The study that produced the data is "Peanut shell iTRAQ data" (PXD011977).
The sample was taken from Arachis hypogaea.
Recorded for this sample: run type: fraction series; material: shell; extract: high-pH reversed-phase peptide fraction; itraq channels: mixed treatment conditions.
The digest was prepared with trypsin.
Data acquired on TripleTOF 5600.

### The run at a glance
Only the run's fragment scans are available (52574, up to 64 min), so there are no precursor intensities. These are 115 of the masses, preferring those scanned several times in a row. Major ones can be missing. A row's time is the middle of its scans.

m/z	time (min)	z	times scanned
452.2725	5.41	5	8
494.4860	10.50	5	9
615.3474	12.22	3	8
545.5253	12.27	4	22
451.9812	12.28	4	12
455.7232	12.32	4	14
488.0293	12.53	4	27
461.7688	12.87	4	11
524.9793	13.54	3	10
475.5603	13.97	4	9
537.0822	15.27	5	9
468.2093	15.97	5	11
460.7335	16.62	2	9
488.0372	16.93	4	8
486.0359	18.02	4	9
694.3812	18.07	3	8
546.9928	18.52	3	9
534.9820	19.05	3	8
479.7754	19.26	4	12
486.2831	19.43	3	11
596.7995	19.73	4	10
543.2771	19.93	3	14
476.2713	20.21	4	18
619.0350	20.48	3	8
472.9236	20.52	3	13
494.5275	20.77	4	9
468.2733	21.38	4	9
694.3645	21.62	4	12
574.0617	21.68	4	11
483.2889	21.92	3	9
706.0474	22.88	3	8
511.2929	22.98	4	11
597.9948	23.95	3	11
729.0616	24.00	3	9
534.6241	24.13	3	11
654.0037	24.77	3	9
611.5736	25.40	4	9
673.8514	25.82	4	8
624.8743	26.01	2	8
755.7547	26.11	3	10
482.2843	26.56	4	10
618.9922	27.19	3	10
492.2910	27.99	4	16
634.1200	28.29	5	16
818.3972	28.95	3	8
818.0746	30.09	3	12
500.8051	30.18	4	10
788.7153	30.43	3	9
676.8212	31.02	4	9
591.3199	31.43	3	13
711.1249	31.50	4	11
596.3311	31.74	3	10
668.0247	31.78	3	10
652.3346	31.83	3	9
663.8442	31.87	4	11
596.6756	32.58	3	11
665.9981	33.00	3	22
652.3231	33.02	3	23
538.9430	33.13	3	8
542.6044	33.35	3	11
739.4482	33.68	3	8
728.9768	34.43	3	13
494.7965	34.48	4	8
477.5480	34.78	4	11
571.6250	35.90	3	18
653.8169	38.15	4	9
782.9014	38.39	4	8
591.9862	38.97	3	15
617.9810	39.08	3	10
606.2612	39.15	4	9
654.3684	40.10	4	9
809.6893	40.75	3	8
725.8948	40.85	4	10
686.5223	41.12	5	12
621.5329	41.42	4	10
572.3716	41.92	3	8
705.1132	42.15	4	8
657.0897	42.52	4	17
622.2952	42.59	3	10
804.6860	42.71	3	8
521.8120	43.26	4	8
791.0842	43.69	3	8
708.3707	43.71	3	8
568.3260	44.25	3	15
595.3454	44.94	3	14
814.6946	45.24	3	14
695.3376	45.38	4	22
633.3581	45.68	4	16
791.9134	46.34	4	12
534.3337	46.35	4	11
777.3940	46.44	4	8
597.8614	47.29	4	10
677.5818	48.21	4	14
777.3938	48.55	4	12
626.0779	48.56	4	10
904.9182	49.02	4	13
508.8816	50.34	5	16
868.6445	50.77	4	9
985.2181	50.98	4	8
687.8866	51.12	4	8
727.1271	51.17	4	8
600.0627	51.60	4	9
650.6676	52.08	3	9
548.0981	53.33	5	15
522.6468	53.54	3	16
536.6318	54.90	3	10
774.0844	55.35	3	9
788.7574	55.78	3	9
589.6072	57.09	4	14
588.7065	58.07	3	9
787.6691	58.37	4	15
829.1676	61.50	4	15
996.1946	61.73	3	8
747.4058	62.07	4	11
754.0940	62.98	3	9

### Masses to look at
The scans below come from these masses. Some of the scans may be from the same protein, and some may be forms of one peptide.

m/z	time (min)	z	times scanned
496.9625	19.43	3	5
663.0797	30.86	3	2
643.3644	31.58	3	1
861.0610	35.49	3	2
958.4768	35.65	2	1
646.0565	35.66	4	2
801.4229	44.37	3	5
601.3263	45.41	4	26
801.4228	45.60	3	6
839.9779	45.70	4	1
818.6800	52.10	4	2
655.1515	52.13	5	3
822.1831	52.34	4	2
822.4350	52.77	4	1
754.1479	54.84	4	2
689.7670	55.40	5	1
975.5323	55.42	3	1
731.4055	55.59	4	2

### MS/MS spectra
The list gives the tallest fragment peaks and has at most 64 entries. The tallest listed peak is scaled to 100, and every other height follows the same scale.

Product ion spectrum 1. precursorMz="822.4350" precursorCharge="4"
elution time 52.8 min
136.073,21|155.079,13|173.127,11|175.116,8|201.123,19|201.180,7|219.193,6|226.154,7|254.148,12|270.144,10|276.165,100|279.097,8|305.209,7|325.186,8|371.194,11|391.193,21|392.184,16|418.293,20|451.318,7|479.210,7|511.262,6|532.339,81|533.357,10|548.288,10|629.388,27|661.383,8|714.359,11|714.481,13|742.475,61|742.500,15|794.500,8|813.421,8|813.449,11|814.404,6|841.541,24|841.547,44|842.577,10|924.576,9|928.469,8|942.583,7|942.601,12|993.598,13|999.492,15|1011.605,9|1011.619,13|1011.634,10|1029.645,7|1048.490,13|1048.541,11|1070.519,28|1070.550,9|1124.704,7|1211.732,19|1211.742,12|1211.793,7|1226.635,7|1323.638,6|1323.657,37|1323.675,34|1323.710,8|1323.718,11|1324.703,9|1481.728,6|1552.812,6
Marked peaks:
y1	175.116
y2	276.165
y3	391.193
y6	714.359
y7	813.421
y9	999.492
y10	1070.519
y12	1226.635
y13	1323.657
y15	1481.728
b1	418.293
b2	532.339
b3	629.388
b4	742.475
b5	841.547
b6	942.601
b7	1029.645
b6-H2O	924.576
b7-H2O	1011.619
b8-H2O	1124.704
b9-H2O	1211.732
a4	714.481
int(VT-CO)	173.127
int(VT)	201.123
int(PGV)	254.148
int(YD)	279.097
int(NPL)	325.186
int(LYD)	392.184
int(SLYD)	479.210
Imm-Y	136.073
Best hit: (itraq8)-LNPLVTSLSLYDIAGTPGVAADVSHVN(deam)TR as its M+1 isotope - probable

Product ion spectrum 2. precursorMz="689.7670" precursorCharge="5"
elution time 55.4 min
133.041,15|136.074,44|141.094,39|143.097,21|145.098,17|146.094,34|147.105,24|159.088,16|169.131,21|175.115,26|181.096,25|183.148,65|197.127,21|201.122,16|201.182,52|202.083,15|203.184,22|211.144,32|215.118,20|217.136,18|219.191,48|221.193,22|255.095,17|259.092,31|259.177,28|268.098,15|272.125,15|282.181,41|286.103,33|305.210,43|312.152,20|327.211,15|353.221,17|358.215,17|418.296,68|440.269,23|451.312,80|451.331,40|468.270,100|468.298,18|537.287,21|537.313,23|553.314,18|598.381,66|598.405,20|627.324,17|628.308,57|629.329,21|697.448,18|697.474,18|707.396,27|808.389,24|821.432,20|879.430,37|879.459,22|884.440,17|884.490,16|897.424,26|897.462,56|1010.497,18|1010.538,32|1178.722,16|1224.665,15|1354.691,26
Marked peaks:
y1	451.312
y2	598.381
y3	697.448
y8	1178.722
b1	468.270
b2	628.308
b6	1010.538
b9	1354.691
y5-H2O++	440.269
b4-H2O	808.389
b5-H2O	879.430
int(AAE)	272.125
int(PIA)	282.181
Imm-C(cam)	133.041
Imm-Y	136.074
cleaved tag	305.210
Best hit: (itraq8)-YC(cam)PTALVNMISNPVNSTVPIAAEVFK(itraq8) as its M+1 isotope - uncertain; or (itraq8)-YC(cam)PTALVNMISN(deam)PVNSTVPIAAEVFK(itraq8) - outside chance; or (itraq8)-YC(cam)PTALVNMISNPVN(deam)STVPIAAEVFK(itraq8) - outside chance; or (itraq8)-YC(cam)PTALVN(deam)MISNPVNSTVPIAAEVFK(itraq8) - outside chance
Either deamidation, or the instrument picked a heavier isotope.

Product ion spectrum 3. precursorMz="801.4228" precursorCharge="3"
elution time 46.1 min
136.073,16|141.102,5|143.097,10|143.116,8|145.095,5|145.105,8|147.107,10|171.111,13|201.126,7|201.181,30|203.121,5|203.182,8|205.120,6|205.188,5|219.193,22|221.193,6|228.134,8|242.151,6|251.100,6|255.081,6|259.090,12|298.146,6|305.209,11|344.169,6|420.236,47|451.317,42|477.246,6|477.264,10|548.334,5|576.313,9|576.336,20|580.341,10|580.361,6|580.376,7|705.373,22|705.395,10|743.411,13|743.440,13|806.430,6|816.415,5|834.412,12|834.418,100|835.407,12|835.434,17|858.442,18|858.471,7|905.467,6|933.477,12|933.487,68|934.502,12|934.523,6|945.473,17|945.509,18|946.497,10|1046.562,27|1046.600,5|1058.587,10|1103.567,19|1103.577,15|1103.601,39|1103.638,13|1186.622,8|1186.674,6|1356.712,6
Marked peaks:
y1	451.317
y2	580.361
y3	743.411
y4	858.442
y5	945.473
y6	1058.587
y8	1186.622
y10	1356.712
b1	420.236
b2	477.264
b3	576.336
b4	705.373
b5	834.412
b6	933.487
b7	1046.562
b8	1103.577
y14-NH3++	905.467
b5-H2O	816.415
a3	548.334
int(LG-CO)	143.116
int(LG)	171.111
int(GLG)	228.134
int(LGA)	242.151
int(EE)	259.090
Imm-Y	136.073
cleaved tag	305.209
Best hit: (itraq8)-N(deam)GVEEVLGLGALSDYEK(itraq8) - secure

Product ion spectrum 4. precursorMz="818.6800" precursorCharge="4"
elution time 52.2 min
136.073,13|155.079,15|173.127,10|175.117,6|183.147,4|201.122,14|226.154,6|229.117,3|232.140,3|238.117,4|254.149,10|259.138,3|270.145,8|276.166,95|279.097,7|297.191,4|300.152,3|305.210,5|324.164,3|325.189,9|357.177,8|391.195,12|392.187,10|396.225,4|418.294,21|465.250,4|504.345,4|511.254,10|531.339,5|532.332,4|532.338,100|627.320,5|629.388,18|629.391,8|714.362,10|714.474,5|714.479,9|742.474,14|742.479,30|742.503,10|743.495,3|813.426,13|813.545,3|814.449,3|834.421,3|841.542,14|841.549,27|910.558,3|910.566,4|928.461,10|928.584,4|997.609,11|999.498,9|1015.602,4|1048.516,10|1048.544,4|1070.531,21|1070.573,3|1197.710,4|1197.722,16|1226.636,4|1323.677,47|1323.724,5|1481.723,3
Marked peaks:
y1	175.117
y2	276.166
y3	391.195
y5	627.320
y6	714.362
y7	813.426
y8	928.461
y9	999.498
y10	1070.531
y12	1226.636
y13	1323.677
y15	1481.723
b1	418.294
b2	532.338
b3	629.391
b4	742.474
b5	841.542
b6	928.584
b7	1015.602
y2-NH3	259.138
b6-H2O	910.566
b7-H2O	997.609
b9-H2O	1197.710
a2	504.345
a4	714.479
a5	813.545
precursor-NH3++++	814.449
int(SL-CO)	173.127
int(SL)	201.122
int(DI)	229.117
int(PGV)	254.149
int(YD)	279.097
int(DIA)	300.152
int(VSH)	324.164
int(NPL)	325.189
int(DIAG)	357.177
int(PGVAA)	396.225
int(PGVAAD)	511.254
Imm-Y	136.073
cleaved tag	305.210
Best hit: (itraq8)-LNPLVSSLSLYDIAGTPGVAADVSHVN(deam)TR - secure

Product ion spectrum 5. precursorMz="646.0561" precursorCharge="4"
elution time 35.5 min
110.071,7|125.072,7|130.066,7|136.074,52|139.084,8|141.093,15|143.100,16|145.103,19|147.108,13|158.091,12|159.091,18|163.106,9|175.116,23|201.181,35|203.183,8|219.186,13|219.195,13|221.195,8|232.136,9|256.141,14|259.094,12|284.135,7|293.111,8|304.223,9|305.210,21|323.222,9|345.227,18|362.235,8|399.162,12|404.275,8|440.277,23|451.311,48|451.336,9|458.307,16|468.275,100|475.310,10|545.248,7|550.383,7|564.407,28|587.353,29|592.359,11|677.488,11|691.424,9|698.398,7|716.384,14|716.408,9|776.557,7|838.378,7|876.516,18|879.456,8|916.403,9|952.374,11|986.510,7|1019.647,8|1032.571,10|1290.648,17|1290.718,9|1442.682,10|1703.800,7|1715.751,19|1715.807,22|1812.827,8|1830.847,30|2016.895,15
Marked peaks:
y1	175.116
y2	232.136
y3	345.227
y4	458.307
y5	587.353
y6	716.384
y7	879.456
b1	468.275
y1-NH3	158.091
y15-NH3	1812.827
a1	440.277
Imm-Y	136.074
Imm-W	159.091
cleaved tag	305.210
Best hit: (itraq8)-YPWEGSDRDYQYEELLGR as its M+1 isotope - favoured; or (itraq8)-YPWEGSDRDYQ(deam)YEELLGR - outside chance
Either deamidation, or the instrument picked a heavier isotope.

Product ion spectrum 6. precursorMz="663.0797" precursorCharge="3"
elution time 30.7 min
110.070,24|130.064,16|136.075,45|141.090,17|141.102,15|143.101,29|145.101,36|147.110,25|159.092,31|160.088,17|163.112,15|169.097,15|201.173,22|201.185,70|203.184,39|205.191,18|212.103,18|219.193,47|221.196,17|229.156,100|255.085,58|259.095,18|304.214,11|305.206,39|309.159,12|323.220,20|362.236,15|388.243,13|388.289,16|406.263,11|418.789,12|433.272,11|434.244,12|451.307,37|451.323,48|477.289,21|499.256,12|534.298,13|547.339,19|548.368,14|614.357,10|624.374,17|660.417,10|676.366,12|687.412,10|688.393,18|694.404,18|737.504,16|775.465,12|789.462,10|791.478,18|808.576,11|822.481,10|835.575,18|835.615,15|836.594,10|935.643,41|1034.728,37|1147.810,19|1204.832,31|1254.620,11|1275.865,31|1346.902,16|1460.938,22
Marked peaks:
y2	229.156
b1	737.504
b2	836.594
b2++	418.789
b3	935.643
b4	1034.728
b5	1147.810
b6	1204.832
b7	1275.865
b8	1346.902
b10	1460.938
a2	808.576
Best hit: (itraq8)-K(itraq8)VVVLGAAGGIGQPL - secure

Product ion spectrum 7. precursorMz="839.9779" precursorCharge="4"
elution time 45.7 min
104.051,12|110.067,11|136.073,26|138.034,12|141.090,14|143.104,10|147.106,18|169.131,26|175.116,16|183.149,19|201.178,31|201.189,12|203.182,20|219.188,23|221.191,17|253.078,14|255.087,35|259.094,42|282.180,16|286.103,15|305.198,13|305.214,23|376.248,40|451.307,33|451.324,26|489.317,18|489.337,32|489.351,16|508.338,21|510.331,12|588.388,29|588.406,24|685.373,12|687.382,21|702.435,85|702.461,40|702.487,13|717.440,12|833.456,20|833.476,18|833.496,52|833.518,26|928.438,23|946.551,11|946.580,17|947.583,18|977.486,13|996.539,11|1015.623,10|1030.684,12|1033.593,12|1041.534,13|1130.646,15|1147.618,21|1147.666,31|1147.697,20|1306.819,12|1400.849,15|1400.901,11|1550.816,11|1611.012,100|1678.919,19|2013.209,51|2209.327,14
Marked peaks:
y1	451.324
y3	1030.684
y7	1400.849
y9	1611.012
y13	2013.209
y15	2209.327
b1	376.248
b2	489.337
b3	588.406
b4	702.435
b5	833.476
b6	946.580
b7	1033.593
b8	1147.666
int(PIA)	282.180
Imm-M	104.051
cleaved tag	305.214
b6 13C	947.583
Best hit: (itraq8)-ALVNMISNPVN(deam)STVPIAAEVFK(itraq8)K(itraq8) as its M+1 isotope - favoured; or (itraq8)-ALVNMISN(deam)PVNSTVPIAAEVFK(itraq8)K(itraq8) as its M+1 isotope - outside chance; or (itraq8)-ALVNMISN(deam)PVN(deam)STVPIAAEVFK(itraq8)K(itraq8) - outside chance
Either deamidation, or the instrument picked a heavier isotope.

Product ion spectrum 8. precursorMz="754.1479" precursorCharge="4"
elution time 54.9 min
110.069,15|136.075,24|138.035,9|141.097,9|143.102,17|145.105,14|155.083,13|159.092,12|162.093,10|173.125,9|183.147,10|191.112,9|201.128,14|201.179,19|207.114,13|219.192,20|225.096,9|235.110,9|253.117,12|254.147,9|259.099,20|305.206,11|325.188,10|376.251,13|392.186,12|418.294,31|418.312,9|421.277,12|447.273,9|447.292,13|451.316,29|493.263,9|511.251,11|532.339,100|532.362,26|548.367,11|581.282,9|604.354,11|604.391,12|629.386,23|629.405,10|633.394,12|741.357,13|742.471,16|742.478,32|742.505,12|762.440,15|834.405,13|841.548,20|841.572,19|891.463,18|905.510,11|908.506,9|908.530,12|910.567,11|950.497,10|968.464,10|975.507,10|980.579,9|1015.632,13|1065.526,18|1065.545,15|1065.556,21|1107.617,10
Compared with scan 4, the neutral mass is about 258.13 Da lighter. The peaks in common include scan 4's b1, b2, b3, b4 and b5. Moved by the same mass: scan 4's y9 to 741.357 (y7 here), y13 to 1065.526 (y11 here).
Marked peaks:
y7	741.357
y10	968.464
y11	1065.526
b1	418.294
b2	532.339
b3	629.386
b4	742.478
b5	841.548
y17-H2O++	834.405
b6-H2O	910.567
int(PGV)	254.147
int(NPL)	325.188
int(PGVAAD)	511.251
Imm-H	110.069
Imm-Y	136.075
Best hit: (itraq8)-LNPLVSSLSLYDIAGTPGVAADVSHVN - probable

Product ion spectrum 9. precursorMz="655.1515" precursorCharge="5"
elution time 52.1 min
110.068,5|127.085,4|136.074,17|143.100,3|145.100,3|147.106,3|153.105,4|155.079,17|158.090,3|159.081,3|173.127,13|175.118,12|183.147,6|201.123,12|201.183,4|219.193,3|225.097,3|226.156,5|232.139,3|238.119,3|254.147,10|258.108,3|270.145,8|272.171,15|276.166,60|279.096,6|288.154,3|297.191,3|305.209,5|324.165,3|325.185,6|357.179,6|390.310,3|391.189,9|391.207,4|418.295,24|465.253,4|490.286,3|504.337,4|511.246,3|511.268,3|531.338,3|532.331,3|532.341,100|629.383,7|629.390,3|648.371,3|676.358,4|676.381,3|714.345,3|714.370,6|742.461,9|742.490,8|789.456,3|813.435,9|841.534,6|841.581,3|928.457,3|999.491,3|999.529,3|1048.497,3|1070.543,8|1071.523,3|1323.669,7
The same neutral mass as scan 4, at another charge and at about the same time. Shared peaks include that scan's y2, y3, y6, y7, y8, y9, y10 and y13.
Marked peaks:
y1	175.118
y2	276.166
y3	391.189
y6	714.345
y7	813.435
y8	928.457
y9	999.491
y10	1070.543
y13	1323.669
b1	418.295
b2	532.341
b3	629.390
b4	742.490
b5	841.534
y1-NH3	158.090
a2	504.337
int(SL-CO)	173.127
int(SL)	201.123
int(SH)	225.097
int(AAD)	258.108
int(SSL-H2O)	270.145
int(YD)	279.096
int(SSL)	288.154
int(VSH)	324.165
int(NPL)	325.185
int(DIAG)	357.179
Imm-H	110.068
Imm-Y	136.074
Best hit: (itraq8)-LNPLVSSLSLYDIAGTPGVAADVSHVN(deam)TR - secure

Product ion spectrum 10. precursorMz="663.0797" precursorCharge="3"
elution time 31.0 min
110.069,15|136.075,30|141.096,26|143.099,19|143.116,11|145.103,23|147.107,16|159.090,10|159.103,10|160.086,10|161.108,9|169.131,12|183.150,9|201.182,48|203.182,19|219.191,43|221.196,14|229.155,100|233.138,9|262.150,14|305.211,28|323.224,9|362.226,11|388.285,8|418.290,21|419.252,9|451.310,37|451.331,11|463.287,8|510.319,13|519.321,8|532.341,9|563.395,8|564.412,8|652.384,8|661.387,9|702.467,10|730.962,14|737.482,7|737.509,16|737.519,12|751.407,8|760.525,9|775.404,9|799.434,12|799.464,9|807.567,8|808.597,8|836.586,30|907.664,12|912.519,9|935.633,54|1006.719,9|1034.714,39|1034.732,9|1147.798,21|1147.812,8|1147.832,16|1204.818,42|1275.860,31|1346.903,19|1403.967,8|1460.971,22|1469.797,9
The same precursor as scan 6 and at about the same time. Recurring here: scan 6's b2, b3, b4, b5, b6, b7, b8 and y2.
Marked peaks:
y2	229.155
b1	737.509
b2	836.586
b3	935.633
b4	1034.714
b5	1147.798
b6	1204.818
b7	1275.860
b8	1346.903
b9++	702.467
b10++	730.962
a2	808.597
a3	907.664
a4	1006.719
cleaved tag	305.211
Best hit: (itraq8)-K(itraq8)VVVLGAAGGIGQPL - secure

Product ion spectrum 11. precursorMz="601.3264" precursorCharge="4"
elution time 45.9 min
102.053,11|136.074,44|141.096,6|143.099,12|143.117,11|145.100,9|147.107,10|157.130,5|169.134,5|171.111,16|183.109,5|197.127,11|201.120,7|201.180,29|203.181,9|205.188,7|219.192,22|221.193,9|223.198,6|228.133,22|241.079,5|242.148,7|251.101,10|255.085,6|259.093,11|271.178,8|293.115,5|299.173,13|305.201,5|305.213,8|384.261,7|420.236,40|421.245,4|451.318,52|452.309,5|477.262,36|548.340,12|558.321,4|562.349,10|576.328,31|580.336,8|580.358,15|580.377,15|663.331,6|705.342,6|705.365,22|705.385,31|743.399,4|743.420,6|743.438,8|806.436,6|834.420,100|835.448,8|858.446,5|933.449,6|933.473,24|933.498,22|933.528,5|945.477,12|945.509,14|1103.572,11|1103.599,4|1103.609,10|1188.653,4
Same neutral mass as scan 3, in a different charge state and at about the same time. Shared peaks include that scan's b5, b6, b8, y1, y2, y3, y4 and y5.
Marked peaks:
y1	451.318
y2	580.358
y3	743.420
y4	858.446
y5	945.477
b1	420.236
b2	477.262
b3	576.328
b4	705.365
b5	834.420
b6	933.473
b8	1103.599
y2-H2O	562.349
b3-H2O	558.321
a3	548.340
int(LG-CO)	143.117
int(LG)	171.111
int(LS)	201.120
int(GLG)	228.133
int(EE-H2O)	241.079
int(LGA)	242.148
int(EE)	259.093
Imm-E	102.053
Imm-Y	136.074
cleaved tag	305.213
Best hit: (itraq8)-N(deam)GVEEVLGLGALSDYEK(itraq8) - secure

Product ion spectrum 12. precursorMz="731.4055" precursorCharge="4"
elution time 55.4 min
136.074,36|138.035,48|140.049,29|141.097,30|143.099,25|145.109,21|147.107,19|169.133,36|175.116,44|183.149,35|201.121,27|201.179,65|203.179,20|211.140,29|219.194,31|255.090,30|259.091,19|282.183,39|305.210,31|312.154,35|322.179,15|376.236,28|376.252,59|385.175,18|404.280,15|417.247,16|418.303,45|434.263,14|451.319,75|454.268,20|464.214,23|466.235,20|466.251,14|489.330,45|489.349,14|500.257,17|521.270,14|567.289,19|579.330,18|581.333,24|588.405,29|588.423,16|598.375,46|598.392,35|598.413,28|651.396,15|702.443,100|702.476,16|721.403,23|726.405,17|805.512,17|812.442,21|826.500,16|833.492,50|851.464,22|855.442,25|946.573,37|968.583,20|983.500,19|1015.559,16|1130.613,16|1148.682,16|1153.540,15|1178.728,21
Marked peaks:
y1	451.319
y2	598.392
y4	826.500
y6	968.583
y8	1178.728
b1	376.252
b2	489.330
b3	588.405
b4	702.443
b5	833.492
b6	946.573
b8-NH3	1130.613
int(PIA)	282.183
int(PIAAEV)	581.333
Best hit: (itraq8)-ALVNMISNPVNSTVPIAAEVFK(itraq8) - secure

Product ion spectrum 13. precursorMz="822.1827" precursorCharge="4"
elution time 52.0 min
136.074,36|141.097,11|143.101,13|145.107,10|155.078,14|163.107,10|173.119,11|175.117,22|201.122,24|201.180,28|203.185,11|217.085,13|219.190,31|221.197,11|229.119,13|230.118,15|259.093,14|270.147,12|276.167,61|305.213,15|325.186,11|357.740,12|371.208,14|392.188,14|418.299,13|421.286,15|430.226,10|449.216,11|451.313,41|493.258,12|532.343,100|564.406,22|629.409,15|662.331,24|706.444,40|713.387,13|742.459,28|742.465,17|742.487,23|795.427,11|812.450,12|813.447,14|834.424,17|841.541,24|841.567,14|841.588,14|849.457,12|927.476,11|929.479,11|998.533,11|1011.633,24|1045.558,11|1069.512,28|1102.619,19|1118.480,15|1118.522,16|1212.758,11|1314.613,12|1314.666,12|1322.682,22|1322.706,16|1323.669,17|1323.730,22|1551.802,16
Marked peaks:
y1	175.117
y2	276.167
y6	713.387
y7	812.450
y8	927.476
y13	1322.682
y16	1551.802
b1	418.299
b2	532.343
b3	629.409
b4	742.487
b5	841.541
y7-NH3	795.427
b7-H2O	1011.633
Imm-Y	136.074
cleaved tag	305.213
y7 13C	813.447
Best hit: (itraq8)-LNPLVTSLSLYDIAGTPGVAADVSHVNTR as its M+1 isotope - uncertain; or (itraq8)-LNPLVTSLSLYDIAGTPGVAADVSHVN(deam)TR - outside chance
Either deamidation, or the instrument picked a heavier isotope.

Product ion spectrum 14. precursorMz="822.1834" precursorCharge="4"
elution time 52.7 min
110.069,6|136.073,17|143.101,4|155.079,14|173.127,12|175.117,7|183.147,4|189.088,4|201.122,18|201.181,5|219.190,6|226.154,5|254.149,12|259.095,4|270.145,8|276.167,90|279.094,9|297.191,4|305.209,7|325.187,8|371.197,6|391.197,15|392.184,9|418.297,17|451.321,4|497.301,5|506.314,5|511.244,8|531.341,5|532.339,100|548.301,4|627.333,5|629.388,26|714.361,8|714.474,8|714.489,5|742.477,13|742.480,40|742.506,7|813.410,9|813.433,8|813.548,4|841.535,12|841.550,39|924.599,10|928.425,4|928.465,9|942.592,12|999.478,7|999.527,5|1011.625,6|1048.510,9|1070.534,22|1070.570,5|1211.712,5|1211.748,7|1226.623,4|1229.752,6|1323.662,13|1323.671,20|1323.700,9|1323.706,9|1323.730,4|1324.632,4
Marked peaks:
y1	175.117
y2	276.167
y3	391.197
y5	627.333
y6	714.361
y7	813.410
y8	928.465
y9	999.478
y10	1070.534
y12	1226.623
y13	1323.662
b1	418.297
b2	532.339
b3	629.388
b4	742.477
b5	841.550
b6	942.592
b9	1229.752
b6-H2O	924.599
b7-H2O	1011.625
b9-H2O	1211.748
a5	813.548
int(TS)	189.088
int(VT)	201.122
int(PGV)	254.149
int(NPL)	325.187
int(LYD)	392.184
Imm-H	110.069
Imm-Y	136.073
Best hit: (itraq8)-LNPLVTSLSLYDIAGTPGVAADVSHVN(deam)TR - secure

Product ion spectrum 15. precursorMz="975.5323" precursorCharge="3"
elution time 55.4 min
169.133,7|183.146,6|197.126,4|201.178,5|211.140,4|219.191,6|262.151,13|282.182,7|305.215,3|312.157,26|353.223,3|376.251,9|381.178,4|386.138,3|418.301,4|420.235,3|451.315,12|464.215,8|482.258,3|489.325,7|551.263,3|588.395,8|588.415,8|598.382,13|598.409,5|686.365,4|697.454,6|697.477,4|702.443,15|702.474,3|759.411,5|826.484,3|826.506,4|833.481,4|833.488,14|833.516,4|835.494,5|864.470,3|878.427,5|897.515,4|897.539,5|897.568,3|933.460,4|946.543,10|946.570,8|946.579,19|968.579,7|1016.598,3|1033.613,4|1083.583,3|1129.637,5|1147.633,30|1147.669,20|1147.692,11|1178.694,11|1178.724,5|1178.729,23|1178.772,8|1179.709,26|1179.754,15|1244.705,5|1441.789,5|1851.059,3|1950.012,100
Marked peaks:
y1	451.315
y2	598.382
y3	697.454
y4	826.506
y5	897.539
y6	968.579
y8	1178.694
b1	376.251
b2	489.325
b3	588.395
b4	702.443
b5	833.488
b6	946.570
b7	1033.613
b8	1147.633
b9	1244.705
b8-H2O	1129.637
b11-NH3	1441.789
int(PIA)	282.182
int(PVN(deam))	312.157
int(PIAAE)	482.258
cleaved tag	305.215
Best hit: (itraq8)-ALVNMISNPVN(deam)STVPIAAEVFK(itraq8) as its M+1 isotope - favoured

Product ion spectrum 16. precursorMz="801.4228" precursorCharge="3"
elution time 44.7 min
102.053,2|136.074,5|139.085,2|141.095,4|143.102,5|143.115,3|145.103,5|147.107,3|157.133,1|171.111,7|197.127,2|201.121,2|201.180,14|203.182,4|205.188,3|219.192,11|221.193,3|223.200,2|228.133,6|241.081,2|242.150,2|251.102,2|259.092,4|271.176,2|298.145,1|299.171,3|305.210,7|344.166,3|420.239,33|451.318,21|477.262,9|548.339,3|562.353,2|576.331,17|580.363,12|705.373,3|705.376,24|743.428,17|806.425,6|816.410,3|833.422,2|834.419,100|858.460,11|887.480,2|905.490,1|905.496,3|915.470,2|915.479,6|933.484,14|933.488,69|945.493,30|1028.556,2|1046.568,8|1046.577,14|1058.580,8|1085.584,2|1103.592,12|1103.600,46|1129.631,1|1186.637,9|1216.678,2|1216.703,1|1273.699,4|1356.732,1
Same precursor as scan 3. The peaks in common include scan 3's y1, y2, y3, y4, y5, y6, y8 and y10.
Marked peaks:
y1	451.318
y2	580.363
y3	743.428
y4	858.460
y5	945.493
y6	1058.580
y8	1186.637
y10	1356.732
b1	420.239
b2	477.262
b3	576.331
b4	705.373
b5	834.419
b6	933.484
b7	1046.568
b8	1103.592
b9	1216.678
b10	1273.699
y2-H2O	562.353
y14-NH3++	905.490
b5-H2O	816.410
b6-H2O	915.470
b7-H2O	1028.556
b8-H2O	1085.584
a3	548.339
a5	806.425
int(EE-H2O)	241.081
int(LGA)	242.150
int(EE)	259.092
int(GLGA)	299.171
Imm-Y	136.074
Best hit: (itraq8)-N(deam)GVEEVLGLGALSDYEK(itraq8) - secure

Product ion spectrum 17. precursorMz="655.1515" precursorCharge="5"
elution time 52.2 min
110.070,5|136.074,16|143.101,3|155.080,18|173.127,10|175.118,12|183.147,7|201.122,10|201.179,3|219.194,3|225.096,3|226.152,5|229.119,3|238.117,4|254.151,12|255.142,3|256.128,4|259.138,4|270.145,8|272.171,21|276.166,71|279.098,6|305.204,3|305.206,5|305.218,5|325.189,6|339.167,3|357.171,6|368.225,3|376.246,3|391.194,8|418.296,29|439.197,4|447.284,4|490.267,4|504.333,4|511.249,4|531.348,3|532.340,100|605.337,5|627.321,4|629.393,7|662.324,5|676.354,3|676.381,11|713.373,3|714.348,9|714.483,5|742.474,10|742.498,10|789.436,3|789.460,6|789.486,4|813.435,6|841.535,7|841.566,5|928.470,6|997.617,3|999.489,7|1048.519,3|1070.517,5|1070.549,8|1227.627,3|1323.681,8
Same precursor as scan 9 and at about the same time. The peaks in common include that scan's b5, y1, y2, y3, y6, y7, y9 and y13.
Marked peaks:
y1	175.118
y2	276.166
y3	391.194
y4	490.267
y5	627.321
y6	714.348
y7	813.435
y9	999.489
y10	1070.517
y13	1323.681
y13++	662.324
b1	418.296
b2	532.340
b3	629.393
b4	742.474
b5	841.535
y2-NH3	259.138
b7-H2O	997.617
a4	714.483
int(PG)	155.080
int(SL-CO)	173.127
int(SL)	201.122
int(SH)	225.096
int(DI)	229.119
int(GTP-H2O)	238.117
int(PGV)	254.151
int(GTP)	256.128
int(YD)	279.098
int(NPL)	325.189
int(PGVAAD)	511.249
Imm-H	110.070
Imm-Y	136.074
Best hit: (itraq8)-LNPLVSSLSLYDIAGTPGVAADVSHVN(deam)TR - secure

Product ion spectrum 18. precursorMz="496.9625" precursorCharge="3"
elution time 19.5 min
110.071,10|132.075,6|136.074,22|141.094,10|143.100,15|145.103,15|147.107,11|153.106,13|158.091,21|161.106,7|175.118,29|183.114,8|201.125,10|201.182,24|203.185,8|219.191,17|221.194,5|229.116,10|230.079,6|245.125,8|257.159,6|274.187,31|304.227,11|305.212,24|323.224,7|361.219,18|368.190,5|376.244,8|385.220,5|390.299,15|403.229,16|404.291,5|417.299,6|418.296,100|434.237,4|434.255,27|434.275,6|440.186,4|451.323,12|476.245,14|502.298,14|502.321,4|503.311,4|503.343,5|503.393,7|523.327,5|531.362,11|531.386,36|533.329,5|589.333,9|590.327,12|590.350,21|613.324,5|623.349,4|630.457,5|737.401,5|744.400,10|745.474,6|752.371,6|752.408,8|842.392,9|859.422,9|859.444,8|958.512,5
Marked peaks:
y1	175.118
y2	274.187
y3	403.229
y4	502.298
y6	744.400
y7	859.422
b1	418.296
b2	531.386
b3	630.457
b4	745.474
y1-NH3	158.091
y2-NH3	257.159
y3-H2O	385.220
y5-NH3	613.324
y7-NH3	842.392
a1	390.299
a2	503.393
int(VE-CO)	201.125
int(VE)	229.116
int(DN)	230.079
cleaved tag	305.212
Best hit: (itraq8)-LLVDNQVEVR - secure

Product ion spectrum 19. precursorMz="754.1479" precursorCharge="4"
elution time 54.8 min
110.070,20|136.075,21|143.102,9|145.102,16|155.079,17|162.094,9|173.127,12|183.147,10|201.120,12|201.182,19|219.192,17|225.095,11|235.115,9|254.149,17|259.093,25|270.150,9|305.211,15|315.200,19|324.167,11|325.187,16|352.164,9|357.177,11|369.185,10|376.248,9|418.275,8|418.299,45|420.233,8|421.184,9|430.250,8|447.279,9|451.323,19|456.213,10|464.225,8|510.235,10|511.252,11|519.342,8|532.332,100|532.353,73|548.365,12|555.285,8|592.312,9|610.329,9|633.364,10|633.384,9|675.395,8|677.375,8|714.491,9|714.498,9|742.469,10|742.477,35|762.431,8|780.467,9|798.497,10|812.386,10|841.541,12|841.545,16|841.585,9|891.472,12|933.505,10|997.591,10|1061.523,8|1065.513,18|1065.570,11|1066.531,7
The same precursor as scan 8 and at about the same time. The peaks in common include scan 8's b1, b2, b4, b5 and y11.
Marked peaks:
y3	369.185
y4	456.213
y5	555.285
y8	812.386
y11	1065.513
b1	418.299
b2	532.332
b4	742.477
b5	841.545
y3-NH3	352.164
b7-H2O	997.591
int(PGV)	254.149
int(VSH)	324.167
int(NPL)	325.187
int(DIAG)	357.177
Imm-H	110.070
Imm-Y	136.075
cleaved tag	305.211
Best hit: (itraq8)-LNPLVSSLSLYDIAGTPGVAADVSHVN - probable

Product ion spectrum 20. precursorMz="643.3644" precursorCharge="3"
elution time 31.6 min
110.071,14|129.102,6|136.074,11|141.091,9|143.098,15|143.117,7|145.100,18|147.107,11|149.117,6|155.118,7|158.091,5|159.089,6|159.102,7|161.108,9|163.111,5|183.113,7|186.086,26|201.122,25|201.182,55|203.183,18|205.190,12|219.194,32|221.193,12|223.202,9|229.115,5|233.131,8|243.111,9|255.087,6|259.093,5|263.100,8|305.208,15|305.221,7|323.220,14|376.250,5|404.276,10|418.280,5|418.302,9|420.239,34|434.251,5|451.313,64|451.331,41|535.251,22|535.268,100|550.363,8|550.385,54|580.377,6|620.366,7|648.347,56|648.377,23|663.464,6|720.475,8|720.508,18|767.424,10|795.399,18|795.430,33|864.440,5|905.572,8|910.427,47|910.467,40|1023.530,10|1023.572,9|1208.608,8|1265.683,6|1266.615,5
Marked peaks:
y1	451.313
y2	550.385
y3	663.464
y6	905.572
b1	420.239
b2	535.268
b3	648.347
b4	795.430
b6	1023.530
b8	1208.608
a4	767.424
Best hit: (itraq8)-DDLFN(deam)INAGIVK(itraq8) - probable

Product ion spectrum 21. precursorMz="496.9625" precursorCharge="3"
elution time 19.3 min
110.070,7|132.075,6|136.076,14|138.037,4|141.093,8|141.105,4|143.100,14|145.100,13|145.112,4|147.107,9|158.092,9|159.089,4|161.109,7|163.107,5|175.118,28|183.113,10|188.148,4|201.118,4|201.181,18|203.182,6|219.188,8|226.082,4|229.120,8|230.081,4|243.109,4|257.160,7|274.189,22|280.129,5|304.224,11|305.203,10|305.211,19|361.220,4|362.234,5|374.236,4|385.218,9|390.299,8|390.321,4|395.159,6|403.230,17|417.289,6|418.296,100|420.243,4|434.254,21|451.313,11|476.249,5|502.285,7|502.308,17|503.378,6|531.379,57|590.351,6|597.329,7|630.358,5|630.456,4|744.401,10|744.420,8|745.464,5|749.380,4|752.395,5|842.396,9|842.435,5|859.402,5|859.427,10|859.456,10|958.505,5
Same precursor as scan 18 and at about the same time. Shared peaks include scan 18's b3, b4, y1, y2, y3, y4, y6 and y7.
Marked peaks:
y1	175.118
y2	274.189
y3	403.230
y4	502.308
y5	630.358
y6	744.401
y7	859.427
y8	958.505
b1	418.296
b2	531.379
b3	630.456
b4	745.464
y1-NH3	158.092
y2-NH3	257.160
y3-H2O	385.218
y7-NH3	842.396
a1	390.299
a2	503.378
int(VE)	229.120
int(NQ)	243.109
cleaved tag	305.211
Best hit: (itraq8)-LLVDNQVEVR - secure

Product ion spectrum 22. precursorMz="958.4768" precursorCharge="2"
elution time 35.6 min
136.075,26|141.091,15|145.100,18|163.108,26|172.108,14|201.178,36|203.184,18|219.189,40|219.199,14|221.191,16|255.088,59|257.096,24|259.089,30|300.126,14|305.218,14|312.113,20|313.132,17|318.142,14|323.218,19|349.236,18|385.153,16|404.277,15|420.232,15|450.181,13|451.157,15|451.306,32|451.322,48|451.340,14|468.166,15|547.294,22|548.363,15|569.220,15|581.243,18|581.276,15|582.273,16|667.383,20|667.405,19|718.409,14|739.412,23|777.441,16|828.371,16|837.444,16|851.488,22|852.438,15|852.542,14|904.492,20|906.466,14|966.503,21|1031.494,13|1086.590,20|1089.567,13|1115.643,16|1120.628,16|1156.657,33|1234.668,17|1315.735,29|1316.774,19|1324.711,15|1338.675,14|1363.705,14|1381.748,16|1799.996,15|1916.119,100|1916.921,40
Marked peaks: none made
Best hit: unassigned

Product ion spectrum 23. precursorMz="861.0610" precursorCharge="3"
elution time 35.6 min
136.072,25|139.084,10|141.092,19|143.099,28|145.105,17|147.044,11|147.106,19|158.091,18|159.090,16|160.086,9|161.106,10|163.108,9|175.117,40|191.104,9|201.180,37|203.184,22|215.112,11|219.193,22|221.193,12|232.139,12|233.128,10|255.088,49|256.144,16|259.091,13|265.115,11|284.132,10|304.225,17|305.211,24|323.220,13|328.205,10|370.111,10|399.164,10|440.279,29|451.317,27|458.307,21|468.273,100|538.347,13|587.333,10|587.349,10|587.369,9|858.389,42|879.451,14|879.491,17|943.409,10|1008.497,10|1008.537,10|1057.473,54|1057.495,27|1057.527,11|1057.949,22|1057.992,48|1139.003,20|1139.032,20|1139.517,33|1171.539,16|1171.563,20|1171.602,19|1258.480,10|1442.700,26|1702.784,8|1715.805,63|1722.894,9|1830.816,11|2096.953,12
Marked peaks:
y1	175.117
y2	232.139
y4	458.307
y5	587.349
y7	879.451
y8	1008.497
y9	1171.563
y11	1442.700
y15	1830.816
y17++	1057.473
b1	468.273
b7	1139.517
b11	1702.784
y1-NH3	158.091
y2-NH3	215.112
a1	440.279
Imm-W	159.090
cleaved tag	305.211
Best hit: (itraq8)-YPWEGSDRDYQ(deam)YEELLGR - secure

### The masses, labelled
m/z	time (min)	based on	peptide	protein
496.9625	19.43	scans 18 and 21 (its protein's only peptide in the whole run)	(itraq8)-LLVDNQVEVR	Proteasome activator subunit 4 (A0A445EW91) (rests on one peptide)
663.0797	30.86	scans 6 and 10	(itraq8)-K(itraq8)VVVLGAAGGIGQPL	Malate dehydrogenase (A0A445A3S6)
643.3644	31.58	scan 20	(itraq8)-DDLFN(deam)INAGIVK(itraq8)	Malate dehydrogenase (A0A445A3S6)
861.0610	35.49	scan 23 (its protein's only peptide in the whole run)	(itraq8)-YPWEGSDRDYQ(deam)YEELLGR	Eukaryotic translation initiation factor 2 subunit beta (A0A445AMK2) (rests on one peptide)
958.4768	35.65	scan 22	unassigned	-
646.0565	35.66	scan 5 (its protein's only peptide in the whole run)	(itraq8)-YPWEGSDRDYQYEELLGR as its M+1 isotope (uncertain)	Eukaryotic translation initiation factor 2 subunit beta (A0A445AMK2) (rests on one peptide)
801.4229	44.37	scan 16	(itraq8)-N(deam)GVEEVLGLGALSDYEK(itraq8)	Malate dehydrogenase (A0A445A3S6)
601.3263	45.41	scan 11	(itraq8)-N(deam)GVEEVLGLGALSDYEK(itraq8)	Malate dehydrogenase (A0A445A3S6)
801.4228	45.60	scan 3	(itraq8)-N(deam)GVEEVLGLGALSDYEK(itraq8)	Malate dehydrogenase (A0A445A3S6)
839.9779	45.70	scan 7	(itraq8)-ALVNMISNPVN(deam)STVPIAAEVFK(itraq8)K(itraq8) as its M+1 isotope (uncertain)	Malate dehydrogenase (A0A445A3S6)
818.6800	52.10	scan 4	(itraq8)-LNPLVSSLSLYDIAGTPGVAADVSHVN(deam)TR	a variant or close relative of Malate dehydrogenase (A0A445A3S6)
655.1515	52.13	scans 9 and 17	(itraq8)-LNPLVSSLSLYDIAGTPGVAADVSHVN(deam)TR	a variant or close relative of Malate dehydrogenase (A0A445A3S6)
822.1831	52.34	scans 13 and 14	(itraq8)-LNPLVTSLSLYDIAGTPGVAADVSHVN(deam)TR	Malate dehydrogenase (A0A445A3S6)
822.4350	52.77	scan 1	(itraq8)-LNPLVTSLSLYDIAGTPGVAADVSHVN(deam)TR as its M+1 isotope	Malate dehydrogenase (A0A445A3S6)
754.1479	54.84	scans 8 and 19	(itraq8)-LNPLVSSLSLYDIAGTPGVAADVSHVN	a variant or close relative of Malate dehydrogenase (A0A445A3S6)
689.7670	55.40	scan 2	(itraq8)-YC(cam)PTALVNMISNPVNSTVPIAAEVFK(itraq8) as its M+1 isotope (uncertain)	Malate dehydrogenase (A0A445A3S6)
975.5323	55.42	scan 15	(itraq8)-ALVNMISNPVN(deam)STVPIAAEVFK(itraq8) as its M+1 isotope (uncertain)	Malate dehydrogenase (A0A445A3S6), if the peptide is right
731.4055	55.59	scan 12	(itraq8)-ALVNMISNPVNSTVPIAAEVFK(itraq8)	Malate dehydrogenase (A0A445A3S6)

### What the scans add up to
- Scans 1, 2, 3, 4, 6, 7, 8, 9, 10, 11, 12, 14, 16, 17, 19 and 20: 9 peptides of Malate dehydrogenase (Ahy_B03g066347, A0A445A3S6) or of its close relatives. Scans 13 and 15 may belong here too.